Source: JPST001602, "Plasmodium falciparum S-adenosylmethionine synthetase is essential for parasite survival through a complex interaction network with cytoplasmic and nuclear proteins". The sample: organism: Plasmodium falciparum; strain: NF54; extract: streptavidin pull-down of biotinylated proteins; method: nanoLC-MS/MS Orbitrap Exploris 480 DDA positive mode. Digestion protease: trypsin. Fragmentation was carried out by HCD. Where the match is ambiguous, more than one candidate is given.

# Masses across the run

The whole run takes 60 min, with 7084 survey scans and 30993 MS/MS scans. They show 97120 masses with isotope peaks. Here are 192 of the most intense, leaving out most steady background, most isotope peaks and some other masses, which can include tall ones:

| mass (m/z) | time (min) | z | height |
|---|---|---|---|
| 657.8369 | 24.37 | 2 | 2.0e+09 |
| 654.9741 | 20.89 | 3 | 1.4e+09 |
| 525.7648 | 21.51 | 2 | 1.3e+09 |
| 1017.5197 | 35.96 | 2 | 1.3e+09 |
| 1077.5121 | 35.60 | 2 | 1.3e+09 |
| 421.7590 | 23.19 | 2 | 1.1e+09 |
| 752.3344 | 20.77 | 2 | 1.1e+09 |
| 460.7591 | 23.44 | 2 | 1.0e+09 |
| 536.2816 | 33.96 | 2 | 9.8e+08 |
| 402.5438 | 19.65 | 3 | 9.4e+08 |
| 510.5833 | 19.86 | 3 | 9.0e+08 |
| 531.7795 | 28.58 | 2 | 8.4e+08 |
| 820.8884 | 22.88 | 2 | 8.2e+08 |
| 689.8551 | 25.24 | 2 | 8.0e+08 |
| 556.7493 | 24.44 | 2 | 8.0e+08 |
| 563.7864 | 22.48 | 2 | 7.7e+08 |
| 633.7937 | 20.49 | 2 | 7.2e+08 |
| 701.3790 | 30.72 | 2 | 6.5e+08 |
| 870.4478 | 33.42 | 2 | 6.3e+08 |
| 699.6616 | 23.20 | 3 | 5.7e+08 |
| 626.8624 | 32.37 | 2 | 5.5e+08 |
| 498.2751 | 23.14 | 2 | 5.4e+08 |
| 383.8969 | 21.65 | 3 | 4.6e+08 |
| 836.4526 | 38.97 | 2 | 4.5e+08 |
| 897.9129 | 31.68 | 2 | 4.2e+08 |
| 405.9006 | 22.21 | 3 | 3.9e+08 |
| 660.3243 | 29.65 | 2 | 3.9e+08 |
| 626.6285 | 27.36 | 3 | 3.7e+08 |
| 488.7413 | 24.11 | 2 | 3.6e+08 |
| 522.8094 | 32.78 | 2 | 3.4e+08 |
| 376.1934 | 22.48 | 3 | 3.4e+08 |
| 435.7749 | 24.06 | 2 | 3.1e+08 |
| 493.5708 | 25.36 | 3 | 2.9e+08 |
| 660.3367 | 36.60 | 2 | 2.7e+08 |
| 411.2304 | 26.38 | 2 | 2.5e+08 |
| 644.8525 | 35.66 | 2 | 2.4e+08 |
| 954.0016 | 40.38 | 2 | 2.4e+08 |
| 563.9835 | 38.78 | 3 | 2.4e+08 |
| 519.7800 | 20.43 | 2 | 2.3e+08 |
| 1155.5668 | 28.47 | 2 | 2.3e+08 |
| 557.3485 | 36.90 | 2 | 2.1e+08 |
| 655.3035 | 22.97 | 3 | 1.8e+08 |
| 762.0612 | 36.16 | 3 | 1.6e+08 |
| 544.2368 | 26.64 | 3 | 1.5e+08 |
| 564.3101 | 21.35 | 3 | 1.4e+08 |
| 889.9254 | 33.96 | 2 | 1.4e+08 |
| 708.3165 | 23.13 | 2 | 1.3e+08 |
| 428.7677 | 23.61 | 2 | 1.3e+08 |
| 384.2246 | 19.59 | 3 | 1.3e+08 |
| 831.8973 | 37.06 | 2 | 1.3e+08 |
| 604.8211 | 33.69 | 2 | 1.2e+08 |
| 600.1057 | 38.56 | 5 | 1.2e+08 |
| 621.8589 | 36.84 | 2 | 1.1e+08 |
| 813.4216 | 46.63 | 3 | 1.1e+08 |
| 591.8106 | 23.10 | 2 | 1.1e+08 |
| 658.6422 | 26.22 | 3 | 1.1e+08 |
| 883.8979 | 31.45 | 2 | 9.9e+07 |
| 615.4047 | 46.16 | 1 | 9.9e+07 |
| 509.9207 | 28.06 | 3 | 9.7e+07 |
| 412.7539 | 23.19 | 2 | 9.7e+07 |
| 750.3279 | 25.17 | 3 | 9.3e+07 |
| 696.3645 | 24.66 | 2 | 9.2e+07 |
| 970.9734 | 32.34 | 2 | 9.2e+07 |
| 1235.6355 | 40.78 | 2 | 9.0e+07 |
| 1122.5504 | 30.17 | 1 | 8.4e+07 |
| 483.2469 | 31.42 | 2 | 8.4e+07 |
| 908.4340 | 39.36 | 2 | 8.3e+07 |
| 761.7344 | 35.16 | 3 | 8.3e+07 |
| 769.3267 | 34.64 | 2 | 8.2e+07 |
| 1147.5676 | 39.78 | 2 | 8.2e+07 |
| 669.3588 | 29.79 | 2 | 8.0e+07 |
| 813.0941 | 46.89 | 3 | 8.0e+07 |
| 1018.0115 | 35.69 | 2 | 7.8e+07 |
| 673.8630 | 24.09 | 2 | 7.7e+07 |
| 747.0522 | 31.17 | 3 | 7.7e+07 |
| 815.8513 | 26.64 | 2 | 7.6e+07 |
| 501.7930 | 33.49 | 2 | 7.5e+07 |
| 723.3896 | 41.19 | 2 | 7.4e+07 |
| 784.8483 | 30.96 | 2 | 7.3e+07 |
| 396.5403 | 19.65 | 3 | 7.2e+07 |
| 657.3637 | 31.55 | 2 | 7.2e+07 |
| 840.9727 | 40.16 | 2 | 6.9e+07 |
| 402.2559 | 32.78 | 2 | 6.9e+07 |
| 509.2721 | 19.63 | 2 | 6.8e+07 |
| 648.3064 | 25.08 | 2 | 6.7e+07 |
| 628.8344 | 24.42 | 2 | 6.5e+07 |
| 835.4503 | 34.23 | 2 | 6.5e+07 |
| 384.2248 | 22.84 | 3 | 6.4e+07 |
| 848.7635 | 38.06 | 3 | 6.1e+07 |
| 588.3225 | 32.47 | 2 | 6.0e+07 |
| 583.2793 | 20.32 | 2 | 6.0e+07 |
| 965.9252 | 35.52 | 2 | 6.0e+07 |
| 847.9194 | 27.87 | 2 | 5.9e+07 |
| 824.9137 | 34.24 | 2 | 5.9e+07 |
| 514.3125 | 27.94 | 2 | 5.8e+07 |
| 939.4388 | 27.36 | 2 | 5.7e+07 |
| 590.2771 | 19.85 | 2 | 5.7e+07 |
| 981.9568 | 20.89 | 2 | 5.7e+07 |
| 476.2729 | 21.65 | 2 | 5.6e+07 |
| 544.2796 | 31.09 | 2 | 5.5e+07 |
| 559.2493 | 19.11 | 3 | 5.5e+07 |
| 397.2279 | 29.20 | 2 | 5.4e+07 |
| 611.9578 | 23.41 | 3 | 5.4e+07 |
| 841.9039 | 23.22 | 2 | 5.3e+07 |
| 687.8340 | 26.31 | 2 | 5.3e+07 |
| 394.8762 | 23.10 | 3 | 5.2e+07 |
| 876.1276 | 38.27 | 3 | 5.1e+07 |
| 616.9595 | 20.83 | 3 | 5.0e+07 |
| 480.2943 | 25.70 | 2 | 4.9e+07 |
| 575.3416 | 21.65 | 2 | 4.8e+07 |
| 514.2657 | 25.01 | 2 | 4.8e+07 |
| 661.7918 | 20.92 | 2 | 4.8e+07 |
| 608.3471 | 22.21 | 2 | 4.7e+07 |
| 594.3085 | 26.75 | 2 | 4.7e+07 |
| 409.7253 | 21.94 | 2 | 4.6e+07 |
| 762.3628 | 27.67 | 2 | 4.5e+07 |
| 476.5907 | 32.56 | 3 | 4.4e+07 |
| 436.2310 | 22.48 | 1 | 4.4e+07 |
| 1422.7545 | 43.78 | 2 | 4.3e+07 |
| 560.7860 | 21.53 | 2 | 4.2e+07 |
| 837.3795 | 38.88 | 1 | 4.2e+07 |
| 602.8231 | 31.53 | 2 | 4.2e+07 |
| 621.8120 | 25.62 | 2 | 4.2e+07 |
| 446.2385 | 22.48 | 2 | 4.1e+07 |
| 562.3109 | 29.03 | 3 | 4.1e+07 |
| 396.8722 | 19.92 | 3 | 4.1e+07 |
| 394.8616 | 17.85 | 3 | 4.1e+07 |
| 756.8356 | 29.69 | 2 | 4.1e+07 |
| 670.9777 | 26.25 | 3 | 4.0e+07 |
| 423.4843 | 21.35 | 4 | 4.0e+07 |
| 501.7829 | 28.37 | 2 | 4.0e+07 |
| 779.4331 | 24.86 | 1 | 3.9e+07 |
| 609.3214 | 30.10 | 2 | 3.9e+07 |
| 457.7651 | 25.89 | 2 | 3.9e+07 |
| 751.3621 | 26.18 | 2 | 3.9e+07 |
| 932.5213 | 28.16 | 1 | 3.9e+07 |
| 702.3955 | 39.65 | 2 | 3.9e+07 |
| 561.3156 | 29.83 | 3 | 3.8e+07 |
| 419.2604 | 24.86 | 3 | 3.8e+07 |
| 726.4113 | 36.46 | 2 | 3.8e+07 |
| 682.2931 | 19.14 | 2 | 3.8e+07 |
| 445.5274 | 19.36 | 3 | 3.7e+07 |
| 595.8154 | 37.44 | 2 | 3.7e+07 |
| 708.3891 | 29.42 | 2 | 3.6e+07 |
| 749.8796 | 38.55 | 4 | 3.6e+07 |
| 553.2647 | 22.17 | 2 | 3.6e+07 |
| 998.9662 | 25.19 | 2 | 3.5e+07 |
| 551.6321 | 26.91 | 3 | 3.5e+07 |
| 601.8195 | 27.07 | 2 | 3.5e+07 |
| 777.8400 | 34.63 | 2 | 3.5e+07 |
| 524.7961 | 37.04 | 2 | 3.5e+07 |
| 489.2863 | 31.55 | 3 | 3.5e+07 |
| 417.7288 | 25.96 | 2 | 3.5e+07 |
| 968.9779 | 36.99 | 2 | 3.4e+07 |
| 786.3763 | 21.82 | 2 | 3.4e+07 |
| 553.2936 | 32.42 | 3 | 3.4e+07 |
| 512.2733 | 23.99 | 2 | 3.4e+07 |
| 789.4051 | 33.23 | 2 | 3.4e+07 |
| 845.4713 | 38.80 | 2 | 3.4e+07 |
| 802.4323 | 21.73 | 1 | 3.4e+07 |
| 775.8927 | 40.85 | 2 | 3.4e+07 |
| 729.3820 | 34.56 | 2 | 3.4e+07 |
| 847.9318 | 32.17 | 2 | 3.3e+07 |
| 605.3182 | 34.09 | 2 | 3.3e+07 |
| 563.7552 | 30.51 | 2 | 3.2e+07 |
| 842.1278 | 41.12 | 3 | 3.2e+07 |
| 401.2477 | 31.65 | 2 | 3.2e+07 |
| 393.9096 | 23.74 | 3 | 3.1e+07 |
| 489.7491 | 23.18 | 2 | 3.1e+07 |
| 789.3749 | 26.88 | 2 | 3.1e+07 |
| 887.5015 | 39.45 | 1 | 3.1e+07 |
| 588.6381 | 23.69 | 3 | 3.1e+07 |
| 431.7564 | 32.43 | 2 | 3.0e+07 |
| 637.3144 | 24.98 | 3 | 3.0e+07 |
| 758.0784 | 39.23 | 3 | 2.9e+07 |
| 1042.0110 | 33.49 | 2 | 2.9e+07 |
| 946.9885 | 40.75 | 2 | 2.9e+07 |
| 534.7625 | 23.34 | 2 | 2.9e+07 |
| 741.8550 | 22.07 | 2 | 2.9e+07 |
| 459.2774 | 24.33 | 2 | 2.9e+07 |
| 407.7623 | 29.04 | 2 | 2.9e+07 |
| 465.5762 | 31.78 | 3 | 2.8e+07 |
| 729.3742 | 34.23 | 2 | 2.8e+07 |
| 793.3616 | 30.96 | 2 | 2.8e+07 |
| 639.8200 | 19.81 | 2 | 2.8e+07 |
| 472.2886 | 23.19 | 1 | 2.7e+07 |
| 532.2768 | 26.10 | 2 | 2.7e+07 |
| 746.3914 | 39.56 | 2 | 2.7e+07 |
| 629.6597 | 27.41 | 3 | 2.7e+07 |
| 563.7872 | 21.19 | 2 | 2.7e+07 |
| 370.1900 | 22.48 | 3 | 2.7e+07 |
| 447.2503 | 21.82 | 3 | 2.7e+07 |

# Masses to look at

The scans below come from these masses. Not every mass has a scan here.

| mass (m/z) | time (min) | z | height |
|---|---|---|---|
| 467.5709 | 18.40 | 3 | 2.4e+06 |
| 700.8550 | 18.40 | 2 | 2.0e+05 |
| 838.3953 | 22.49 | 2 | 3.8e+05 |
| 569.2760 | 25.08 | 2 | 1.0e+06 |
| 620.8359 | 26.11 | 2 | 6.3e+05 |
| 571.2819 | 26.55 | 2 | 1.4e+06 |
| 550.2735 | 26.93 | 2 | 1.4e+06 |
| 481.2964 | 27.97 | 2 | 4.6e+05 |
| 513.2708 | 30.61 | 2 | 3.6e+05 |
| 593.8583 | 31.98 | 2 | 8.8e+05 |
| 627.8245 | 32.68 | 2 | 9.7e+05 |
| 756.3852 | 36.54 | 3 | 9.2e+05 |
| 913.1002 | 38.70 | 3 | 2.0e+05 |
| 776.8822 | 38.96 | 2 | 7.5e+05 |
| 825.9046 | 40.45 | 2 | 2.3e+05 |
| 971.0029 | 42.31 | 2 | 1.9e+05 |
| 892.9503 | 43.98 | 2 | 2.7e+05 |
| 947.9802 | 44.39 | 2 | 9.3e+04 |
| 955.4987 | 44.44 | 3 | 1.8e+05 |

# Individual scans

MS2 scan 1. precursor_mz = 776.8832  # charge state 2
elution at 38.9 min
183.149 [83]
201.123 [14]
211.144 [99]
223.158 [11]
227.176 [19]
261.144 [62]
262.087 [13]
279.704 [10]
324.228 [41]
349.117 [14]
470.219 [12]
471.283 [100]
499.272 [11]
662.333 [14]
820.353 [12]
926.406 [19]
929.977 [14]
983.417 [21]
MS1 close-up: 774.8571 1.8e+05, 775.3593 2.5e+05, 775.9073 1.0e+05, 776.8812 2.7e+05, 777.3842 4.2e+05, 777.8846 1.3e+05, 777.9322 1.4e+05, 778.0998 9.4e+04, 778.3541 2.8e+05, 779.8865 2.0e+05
Rank 1: TC[+57.0215]SIGTEAYVPLLE
Certainty: high
Matched peaks:
y2 261.14
b2 262.09
internal PLL 324.23
b3 349.12
y4 471.28
b8 820.35
b9 983.42

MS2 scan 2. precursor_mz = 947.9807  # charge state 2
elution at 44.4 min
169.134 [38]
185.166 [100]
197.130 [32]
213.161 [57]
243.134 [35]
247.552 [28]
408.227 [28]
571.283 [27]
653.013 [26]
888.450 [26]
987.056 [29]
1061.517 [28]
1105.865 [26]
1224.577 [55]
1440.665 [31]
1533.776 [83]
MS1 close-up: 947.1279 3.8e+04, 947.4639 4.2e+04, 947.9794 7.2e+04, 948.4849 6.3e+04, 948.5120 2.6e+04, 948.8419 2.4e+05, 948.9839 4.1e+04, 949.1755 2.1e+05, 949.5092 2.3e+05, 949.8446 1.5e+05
Rank 1: LVLEDTYEFLTYFNK
Certainty: high
Matched peaks:
a2 185.17
b2 213.16
internal LE 243.13
y3 408.23
y4 571.28
y8 1061.52
y9 1224.58
y11 1440.67

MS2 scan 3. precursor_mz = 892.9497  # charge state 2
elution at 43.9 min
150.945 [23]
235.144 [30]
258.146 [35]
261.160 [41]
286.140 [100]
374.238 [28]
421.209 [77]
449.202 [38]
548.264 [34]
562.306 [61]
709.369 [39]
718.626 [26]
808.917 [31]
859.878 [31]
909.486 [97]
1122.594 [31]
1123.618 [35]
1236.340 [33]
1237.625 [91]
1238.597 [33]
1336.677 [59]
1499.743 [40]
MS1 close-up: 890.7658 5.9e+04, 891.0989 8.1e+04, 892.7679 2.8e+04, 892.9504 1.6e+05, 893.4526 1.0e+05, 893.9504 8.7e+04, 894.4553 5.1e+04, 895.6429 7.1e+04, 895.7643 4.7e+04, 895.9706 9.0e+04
Rank 1: N[+0.9840]GLYVDNVSIFGMLNK
Certainty: high
Matched peaks:
a3 258.15
y2 261.16
b3 286.14
y3 374.24
a4 421.21
b4 449.20
b5 548.26
y5 562.31
y6 709.37
y8 909.49
y10 1122.59
y11 1237.63
y12 1336.68
y13 1499.74

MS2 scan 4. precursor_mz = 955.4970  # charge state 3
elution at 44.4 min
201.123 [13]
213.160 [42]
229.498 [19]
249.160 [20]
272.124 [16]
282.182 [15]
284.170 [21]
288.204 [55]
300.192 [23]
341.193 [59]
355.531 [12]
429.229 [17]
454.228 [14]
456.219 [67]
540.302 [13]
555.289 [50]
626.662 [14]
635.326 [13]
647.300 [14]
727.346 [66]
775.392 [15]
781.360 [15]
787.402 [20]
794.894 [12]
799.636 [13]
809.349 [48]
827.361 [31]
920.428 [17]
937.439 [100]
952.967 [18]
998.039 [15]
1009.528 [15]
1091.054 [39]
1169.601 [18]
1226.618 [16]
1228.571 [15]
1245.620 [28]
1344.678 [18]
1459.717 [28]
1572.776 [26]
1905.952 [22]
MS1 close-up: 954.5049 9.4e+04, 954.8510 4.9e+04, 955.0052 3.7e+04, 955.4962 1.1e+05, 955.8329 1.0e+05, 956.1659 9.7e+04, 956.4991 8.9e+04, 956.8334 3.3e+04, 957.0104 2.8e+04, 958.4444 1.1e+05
Rank 1: VLSLDGVYIANFLDVNNEIKDEDLR
Certainty: very high
Matched peaks:
b2 213.16
internal DGV 272.12
b3-H2O 282.18
y2 288.20
b3 300.19
y5 647.30
y6 775.39
y16++ 952.97
y17++ 1009.53
y18++ 1091.05
y21++ 1226.62
y10-NH3 1228.57
y10 1245.62
y11 1344.68
y12 1459.72
y13 1572.78

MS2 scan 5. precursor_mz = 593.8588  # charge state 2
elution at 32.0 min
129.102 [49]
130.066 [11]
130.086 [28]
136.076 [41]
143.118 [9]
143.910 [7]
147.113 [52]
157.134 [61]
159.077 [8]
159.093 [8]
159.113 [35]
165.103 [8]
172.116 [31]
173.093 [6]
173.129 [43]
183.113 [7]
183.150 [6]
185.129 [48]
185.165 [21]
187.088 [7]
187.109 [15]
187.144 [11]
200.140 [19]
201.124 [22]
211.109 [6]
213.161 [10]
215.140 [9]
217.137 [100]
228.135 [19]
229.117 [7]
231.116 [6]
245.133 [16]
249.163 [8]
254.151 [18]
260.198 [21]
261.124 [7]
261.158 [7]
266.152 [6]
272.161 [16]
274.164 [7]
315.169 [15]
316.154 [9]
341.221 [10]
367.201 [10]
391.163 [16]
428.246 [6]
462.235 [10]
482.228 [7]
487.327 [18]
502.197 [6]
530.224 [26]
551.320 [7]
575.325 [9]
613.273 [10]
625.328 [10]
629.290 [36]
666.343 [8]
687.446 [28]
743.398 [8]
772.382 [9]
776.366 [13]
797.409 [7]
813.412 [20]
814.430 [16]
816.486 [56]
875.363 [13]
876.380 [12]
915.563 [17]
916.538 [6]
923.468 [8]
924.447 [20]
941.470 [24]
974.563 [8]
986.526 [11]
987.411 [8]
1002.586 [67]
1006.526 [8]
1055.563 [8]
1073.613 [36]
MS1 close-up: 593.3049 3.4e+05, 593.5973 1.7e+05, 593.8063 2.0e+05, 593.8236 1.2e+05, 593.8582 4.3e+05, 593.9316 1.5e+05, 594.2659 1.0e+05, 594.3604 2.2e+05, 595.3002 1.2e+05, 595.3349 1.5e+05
Rank 1: IASVESINILK
Certainty: very high
Matched peaks:
y1-H2O 129.10
y1-NH3 130.09
y1 147.11
a2 157.13
b2 185.13
b3-H2O 254.15
y2 260.20
b3 272.16
internal SIN 315.17
internal SVE 316.15
internal INI 341.22
y4 487.33
y6 687.45
b8-NH3 797.41
b8 814.43
y7 816.49
y8 915.56
y9 1002.59
y10 1073.61

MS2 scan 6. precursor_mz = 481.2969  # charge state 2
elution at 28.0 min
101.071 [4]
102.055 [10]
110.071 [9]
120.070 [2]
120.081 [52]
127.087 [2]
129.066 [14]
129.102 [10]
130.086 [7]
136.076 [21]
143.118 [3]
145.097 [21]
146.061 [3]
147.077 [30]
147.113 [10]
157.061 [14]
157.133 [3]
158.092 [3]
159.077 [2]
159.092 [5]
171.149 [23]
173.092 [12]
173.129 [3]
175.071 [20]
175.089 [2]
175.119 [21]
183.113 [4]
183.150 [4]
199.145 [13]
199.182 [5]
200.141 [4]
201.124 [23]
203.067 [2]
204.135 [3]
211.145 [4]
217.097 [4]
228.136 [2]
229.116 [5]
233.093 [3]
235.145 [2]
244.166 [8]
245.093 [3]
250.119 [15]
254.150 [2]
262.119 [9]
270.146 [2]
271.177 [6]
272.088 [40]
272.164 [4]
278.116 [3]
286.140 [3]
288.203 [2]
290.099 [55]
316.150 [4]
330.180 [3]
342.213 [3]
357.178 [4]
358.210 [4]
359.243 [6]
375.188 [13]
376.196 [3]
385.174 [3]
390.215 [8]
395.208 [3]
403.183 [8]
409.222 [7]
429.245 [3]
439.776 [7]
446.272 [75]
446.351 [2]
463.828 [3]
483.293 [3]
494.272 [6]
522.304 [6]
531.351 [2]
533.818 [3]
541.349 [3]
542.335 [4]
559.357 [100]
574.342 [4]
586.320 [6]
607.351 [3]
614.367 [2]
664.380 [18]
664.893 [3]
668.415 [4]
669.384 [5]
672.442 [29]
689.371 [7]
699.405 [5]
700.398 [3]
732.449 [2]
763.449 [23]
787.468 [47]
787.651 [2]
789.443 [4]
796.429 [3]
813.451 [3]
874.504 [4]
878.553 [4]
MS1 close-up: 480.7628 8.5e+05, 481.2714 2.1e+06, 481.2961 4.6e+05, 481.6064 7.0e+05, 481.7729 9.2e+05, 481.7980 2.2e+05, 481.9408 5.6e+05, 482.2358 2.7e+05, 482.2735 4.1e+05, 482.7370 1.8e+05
Rank 1: VVVGIVGYR
Certainty: very high
Matched peaks:
imm. Y 136.08
y1-NH3 158.09
a2 171.15
y1 175.12
b2 199.15
y3 395.21
y4 494.27
y5 607.35
y6 664.38
y7 763.45
b8 787.47

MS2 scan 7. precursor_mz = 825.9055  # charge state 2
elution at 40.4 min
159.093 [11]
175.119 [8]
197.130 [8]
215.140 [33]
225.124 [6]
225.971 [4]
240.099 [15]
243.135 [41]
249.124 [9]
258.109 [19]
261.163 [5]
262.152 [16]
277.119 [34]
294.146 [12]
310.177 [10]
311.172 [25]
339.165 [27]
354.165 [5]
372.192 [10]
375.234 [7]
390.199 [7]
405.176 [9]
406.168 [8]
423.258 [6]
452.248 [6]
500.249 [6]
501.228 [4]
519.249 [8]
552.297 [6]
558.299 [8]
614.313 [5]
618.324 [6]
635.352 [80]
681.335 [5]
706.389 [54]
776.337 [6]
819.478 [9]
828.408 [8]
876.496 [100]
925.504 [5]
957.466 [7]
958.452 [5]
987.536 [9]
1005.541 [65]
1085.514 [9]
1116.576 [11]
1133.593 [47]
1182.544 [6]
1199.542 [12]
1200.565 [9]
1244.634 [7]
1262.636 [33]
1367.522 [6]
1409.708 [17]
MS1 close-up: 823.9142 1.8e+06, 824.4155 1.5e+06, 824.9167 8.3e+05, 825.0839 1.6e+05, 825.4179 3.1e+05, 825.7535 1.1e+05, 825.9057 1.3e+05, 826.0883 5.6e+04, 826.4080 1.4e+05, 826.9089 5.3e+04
Rank 1: [-17.0265]-QNILNQEFEELYK
Certainty: high
Matched peaks:
y2 310.18
a3 311.17
b3 339.17
y3 423.26
b4 452.25
y4 552.30
y5 681.34
y6 828.41
y7 957.47
y8 1085.51
y9-NH3 1182.54
y9 1199.54

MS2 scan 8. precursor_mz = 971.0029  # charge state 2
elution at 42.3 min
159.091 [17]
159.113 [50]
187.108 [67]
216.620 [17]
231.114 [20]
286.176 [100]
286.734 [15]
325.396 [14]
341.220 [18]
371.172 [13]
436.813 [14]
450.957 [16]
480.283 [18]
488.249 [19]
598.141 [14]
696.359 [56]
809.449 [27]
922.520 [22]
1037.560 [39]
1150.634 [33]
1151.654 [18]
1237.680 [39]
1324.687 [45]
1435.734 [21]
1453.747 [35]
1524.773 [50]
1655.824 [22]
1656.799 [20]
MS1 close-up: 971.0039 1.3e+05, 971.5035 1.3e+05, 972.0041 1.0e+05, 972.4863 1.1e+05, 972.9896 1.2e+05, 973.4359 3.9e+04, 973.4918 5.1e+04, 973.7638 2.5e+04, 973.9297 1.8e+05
Rank 1: not identified

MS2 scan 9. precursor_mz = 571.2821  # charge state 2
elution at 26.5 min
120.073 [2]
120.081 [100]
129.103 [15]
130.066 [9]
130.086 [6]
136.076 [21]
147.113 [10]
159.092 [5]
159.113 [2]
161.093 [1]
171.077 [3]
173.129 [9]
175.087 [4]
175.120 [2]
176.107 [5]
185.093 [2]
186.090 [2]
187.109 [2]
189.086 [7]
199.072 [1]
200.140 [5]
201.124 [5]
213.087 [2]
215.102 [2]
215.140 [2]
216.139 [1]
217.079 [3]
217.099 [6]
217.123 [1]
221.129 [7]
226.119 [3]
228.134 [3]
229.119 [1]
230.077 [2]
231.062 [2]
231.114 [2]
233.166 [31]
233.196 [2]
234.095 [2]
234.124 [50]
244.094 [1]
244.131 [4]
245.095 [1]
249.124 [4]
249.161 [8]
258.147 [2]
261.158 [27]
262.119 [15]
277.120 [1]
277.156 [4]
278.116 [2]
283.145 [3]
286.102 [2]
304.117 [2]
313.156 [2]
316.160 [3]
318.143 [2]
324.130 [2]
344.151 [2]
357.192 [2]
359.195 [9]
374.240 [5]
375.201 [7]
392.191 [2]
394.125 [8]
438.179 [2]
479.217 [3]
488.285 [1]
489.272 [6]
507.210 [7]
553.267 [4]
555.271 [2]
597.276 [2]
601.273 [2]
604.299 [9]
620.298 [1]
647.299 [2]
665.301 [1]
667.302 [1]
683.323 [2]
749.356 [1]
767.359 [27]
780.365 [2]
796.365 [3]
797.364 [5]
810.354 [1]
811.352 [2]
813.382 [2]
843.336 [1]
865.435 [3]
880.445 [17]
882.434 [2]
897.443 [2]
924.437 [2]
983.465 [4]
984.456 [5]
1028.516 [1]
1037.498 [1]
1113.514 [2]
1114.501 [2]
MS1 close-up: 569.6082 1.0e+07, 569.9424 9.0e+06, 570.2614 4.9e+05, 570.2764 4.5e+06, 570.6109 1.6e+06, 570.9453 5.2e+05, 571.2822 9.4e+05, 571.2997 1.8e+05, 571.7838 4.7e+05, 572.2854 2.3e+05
Rank 1: NFIYDDINK
Certainty: very high
Matched peaks:
imm. F 120.08
y1-H2O 129.10
y1-NH3 130.09
imm. Y 136.08
y1 147.11
internal IN-CO 200.14
internal DI-CO 201.12
internal IN 228.13
internal DI 229.12
internal DD 231.06
a2 234.12
y2-NH3 244.13
b2-NH3 245.10
internal IY-CO 249.16
y2 261.16
b2 262.12
internal IY 277.16
b3-H2O 357.19
y3 374.24
b3 375.20
internal YDD 394.13
y4 489.27
internal IYDD 507.21
y5 604.30
y6-H2O 749.36
y6 767.36
y7 880.45

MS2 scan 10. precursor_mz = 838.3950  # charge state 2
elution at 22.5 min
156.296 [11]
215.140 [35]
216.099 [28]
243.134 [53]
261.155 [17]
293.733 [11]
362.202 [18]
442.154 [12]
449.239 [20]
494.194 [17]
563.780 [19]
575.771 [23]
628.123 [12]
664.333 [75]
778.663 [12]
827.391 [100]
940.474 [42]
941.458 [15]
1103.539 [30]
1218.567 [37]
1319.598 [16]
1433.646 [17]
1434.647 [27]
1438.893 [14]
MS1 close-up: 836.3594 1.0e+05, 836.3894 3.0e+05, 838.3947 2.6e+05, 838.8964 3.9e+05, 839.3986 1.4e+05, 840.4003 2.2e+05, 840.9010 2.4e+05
Rank 1: IENTDYLYGGTSTNK
Certainty: very high
Matched peaks:
a2 215.14
internal NT 216.10
b2 243.13
y2 261.16
y3 362.20
y4 449.24
y7 664.33
y8 827.39
y9 940.47
y10 1103.54
y11 1218.57
y12 1319.60
y13 1433.65
y13 M+1 1434.65

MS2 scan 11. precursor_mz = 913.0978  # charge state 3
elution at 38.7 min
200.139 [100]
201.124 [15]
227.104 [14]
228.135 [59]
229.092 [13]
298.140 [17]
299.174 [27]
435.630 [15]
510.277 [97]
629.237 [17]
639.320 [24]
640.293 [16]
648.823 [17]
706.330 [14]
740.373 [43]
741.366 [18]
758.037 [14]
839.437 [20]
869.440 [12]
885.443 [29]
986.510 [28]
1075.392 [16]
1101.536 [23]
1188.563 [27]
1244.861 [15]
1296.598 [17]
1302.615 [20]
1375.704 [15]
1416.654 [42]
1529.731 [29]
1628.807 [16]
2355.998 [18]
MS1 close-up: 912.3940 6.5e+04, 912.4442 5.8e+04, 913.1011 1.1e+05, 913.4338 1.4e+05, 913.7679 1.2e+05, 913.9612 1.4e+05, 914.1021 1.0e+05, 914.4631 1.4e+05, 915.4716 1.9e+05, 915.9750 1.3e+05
Rank 1: NLAC[+57.0215]NNFFQVLNNSDFVTEPHTR
Certainty: very high
Matched peaks:
a2 200.14
internal VT 201.12
internal EP 227.10
b2 228.14
internal NN 229.09
b3 299.17
y4 510.28
y5 639.32
y6 740.37
y7 839.44
y8 986.51
y9 1101.54
y10 1188.56
y11 1302.62
y12 1416.65
y13 1529.73
y14 1628.81

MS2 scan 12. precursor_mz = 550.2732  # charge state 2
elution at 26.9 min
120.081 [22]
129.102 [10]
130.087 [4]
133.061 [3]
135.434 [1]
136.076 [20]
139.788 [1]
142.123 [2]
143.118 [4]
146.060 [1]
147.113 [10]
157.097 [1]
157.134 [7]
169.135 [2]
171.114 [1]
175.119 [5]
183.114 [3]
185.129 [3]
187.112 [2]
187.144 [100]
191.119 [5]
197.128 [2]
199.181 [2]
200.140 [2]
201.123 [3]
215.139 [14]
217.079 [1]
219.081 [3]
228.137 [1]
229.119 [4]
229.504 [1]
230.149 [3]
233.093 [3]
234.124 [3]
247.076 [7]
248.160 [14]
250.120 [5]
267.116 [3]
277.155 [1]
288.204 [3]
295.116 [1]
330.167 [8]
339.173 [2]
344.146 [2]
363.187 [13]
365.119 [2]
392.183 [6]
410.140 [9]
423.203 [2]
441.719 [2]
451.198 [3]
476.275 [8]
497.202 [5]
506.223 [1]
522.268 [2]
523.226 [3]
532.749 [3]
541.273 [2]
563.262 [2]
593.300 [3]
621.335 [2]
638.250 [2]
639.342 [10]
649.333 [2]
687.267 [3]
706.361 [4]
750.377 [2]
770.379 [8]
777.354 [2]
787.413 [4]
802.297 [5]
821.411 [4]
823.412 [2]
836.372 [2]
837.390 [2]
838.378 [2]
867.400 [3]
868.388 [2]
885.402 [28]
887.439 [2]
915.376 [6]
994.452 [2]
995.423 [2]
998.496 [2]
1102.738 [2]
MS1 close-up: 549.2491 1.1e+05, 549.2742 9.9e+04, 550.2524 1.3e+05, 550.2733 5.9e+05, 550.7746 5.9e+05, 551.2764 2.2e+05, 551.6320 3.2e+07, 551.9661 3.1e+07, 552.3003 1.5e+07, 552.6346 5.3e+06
Rank 1: TLDMYIDTK
Certainty: very high
Matched peaks:
y1-H2O 129.10
y1-NH3 130.09
imm. Y 136.08
y1 147.11
a2 187.14
b2-H2O 197.13
internal LD-CO 201.12
b2 215.14
internal DM-CO 219.08
internal LD 229.12
y2-H2O 230.15
internal DM 247.08
y2 248.16
internal YI 277.16
b3 330.17
y3 363.19
internal YID 392.18
internal DMY 410.14
y4 476.28
internal LDMY 523.23
precursor-H2O++ 541.27
y5-H2O 621.34
y5 639.34
y6 770.38
y7-H2O 867.40
y7-NH3 868.39
y7 885.40
y8 998.50

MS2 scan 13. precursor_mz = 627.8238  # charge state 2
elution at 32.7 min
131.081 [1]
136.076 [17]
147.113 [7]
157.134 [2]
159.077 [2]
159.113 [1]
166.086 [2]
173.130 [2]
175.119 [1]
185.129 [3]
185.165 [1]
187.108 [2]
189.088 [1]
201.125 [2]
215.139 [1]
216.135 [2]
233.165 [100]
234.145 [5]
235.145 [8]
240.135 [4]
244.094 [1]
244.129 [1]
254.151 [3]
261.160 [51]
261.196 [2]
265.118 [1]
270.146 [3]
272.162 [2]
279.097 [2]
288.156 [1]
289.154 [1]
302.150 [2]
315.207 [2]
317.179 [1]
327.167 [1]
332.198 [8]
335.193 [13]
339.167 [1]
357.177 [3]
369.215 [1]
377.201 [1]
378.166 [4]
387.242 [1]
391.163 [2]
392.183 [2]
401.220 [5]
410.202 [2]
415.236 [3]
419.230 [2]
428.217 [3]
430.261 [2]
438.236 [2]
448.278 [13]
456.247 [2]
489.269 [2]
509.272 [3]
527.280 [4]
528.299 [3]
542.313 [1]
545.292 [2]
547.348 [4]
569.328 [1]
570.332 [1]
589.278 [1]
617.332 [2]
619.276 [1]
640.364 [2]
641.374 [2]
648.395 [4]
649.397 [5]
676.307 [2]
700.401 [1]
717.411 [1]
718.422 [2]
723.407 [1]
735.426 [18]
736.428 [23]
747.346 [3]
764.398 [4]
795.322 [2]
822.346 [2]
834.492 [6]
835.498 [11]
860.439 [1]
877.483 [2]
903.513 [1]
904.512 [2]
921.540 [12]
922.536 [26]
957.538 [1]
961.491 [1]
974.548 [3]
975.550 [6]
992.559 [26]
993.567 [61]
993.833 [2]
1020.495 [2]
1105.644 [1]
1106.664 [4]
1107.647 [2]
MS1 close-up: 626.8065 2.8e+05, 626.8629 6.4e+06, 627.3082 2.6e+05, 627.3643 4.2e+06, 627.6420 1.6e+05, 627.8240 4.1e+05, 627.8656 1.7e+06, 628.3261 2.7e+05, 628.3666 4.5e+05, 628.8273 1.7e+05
Rank 1: VYDLFQDINK
Certainty: very high
Matched peaks:
imm. Y 136.08
y1 147.11
a2 235.15
y2-NH3 244.13
y2 261.16
b3 378.17
y4 489.27
y5 617.33
y6 764.40
y7 877.48
Likely co-fragmented peptide: FLASVSTVLTSK [z=2] - y2 234.15, b3 332.20, y3 335.19, b4 419.23, y4 448.28, y5 547.35, y6 648.40, y7 735.43, y8 834.49

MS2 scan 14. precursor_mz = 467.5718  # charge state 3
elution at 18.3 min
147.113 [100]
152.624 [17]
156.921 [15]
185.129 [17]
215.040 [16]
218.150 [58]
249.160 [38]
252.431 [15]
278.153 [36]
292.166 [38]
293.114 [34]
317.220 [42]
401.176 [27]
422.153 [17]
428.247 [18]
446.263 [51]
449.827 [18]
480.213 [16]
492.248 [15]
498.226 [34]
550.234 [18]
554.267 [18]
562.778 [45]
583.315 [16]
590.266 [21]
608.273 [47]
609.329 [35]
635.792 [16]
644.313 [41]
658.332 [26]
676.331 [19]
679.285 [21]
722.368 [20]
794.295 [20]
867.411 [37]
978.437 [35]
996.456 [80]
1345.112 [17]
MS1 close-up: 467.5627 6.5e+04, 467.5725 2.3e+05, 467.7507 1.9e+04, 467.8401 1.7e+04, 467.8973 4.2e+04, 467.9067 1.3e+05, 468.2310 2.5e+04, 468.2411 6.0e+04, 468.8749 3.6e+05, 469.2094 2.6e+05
Rank 1: LYKEEEYEVAK
Certainty: very high
Matched peaks:
y1 147.11
y2 218.15
a2 249.16
internal YK 292.17
internal EY 293.11
y3 317.22
y4-H2O 428.25
y4 446.26
y9-NH3++ 554.27
y9++ 562.78
y5 609.33
y10-NH3++ 635.79
y10++ 644.31
y7 867.41
y8-H2O 978.44
y8 996.46

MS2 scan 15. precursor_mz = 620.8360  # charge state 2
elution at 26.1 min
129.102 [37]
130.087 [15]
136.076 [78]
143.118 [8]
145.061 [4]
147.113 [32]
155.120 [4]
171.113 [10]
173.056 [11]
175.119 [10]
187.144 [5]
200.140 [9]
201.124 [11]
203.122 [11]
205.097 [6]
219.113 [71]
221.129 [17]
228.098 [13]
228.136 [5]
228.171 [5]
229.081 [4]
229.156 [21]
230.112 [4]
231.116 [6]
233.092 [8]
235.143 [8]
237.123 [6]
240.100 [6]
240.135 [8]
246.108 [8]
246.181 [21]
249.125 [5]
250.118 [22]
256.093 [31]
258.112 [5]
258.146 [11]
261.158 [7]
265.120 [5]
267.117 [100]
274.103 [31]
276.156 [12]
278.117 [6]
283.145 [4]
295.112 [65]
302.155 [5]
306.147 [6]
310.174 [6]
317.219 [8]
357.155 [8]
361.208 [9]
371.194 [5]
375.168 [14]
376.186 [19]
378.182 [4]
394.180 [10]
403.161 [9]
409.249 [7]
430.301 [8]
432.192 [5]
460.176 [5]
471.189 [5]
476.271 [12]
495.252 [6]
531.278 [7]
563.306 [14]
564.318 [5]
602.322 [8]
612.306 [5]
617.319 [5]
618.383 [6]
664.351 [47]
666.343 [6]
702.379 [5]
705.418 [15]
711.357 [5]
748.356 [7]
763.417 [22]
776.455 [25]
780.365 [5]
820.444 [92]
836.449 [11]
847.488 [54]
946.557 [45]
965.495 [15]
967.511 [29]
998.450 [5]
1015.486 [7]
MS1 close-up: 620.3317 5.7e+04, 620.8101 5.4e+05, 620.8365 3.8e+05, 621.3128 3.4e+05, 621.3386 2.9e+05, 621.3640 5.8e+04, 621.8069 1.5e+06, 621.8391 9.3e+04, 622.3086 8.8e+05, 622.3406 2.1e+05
Rank 1: YMVAASSTLAVK
Certainty: very high
Matched peaks:
y1-H2O 129.10
y1-NH3 130.09
imm. Y 136.08
y1 147.11
internal ASS-H2O 228.10
y2-H2O 228.17
y2-NH3 229.16
internal AAS 230.11
internal ASS 246.11
y2 246.18
a2 267.12
b2 295.11
internal MVA 302.16
y3 317.22
b3 394.18
y4 430.30
y6 618.38
y7 705.42
y8 776.46
y9 847.49
y10 946.56

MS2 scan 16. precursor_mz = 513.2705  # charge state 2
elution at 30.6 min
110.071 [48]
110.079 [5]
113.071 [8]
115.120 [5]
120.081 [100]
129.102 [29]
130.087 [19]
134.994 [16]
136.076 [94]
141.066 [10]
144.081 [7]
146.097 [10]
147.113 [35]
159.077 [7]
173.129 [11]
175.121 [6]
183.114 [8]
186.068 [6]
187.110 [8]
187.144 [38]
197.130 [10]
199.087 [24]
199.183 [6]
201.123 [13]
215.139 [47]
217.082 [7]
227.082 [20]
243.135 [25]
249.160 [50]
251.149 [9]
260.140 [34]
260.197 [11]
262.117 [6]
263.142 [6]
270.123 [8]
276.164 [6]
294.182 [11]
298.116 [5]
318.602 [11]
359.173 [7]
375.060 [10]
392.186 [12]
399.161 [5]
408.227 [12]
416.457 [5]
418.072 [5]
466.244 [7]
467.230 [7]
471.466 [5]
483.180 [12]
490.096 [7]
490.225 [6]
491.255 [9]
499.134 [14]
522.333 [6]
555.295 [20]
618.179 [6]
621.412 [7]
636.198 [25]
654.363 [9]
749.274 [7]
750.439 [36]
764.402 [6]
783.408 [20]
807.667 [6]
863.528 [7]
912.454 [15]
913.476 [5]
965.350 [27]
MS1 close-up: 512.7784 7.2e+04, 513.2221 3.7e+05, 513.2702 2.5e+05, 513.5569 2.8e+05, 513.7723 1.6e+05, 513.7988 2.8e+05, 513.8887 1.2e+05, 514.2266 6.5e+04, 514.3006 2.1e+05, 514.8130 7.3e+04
Rank 1: LEEVFNFK
Certainty: very high
Matched peaks:
imm. F 120.08
y1-H2O 129.10
y1-NH3 130.09
y1 147.11
a2 215.14
b2 243.14
y2 294.18
y3 408.23
y4 555.30
y5 654.36
y6 783.41
y7 912.45

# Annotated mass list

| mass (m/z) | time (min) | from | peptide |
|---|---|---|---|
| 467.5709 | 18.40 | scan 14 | LYKEEEYEVAK |
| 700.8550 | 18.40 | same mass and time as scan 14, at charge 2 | LYKEEEYEVAK |
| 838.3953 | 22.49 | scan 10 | IENTDYLYGGTSTNK |
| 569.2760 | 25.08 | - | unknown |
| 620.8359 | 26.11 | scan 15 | YMVAASSTLAVK |
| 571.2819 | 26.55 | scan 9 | NFIYDDINK |
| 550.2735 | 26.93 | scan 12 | TLDMYIDTK |
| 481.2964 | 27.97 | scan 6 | VVVGIVGYR |
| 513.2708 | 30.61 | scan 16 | LEEVFNFK |
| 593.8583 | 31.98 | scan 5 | IASVESINILK |
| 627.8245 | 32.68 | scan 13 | VYDLFQDINK |
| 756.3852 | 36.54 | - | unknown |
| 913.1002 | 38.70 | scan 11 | NLAC[+57.0215]NNFFQVLNNSDFVTEPHTR |
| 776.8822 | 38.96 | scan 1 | TC[+57.0215]SIGTEAYVPLLE |
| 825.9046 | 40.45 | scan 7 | [-17.0265]-QNILNQEFEELYK |
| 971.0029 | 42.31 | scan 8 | unknown |
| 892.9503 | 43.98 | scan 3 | N[+0.9840]GLYVDNVSIFGMLNK |
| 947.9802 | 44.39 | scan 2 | LVLEDTYEFLTYFNK |
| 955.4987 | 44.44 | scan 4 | VLSLDGVYIANFLDVNNEIKDEDLR |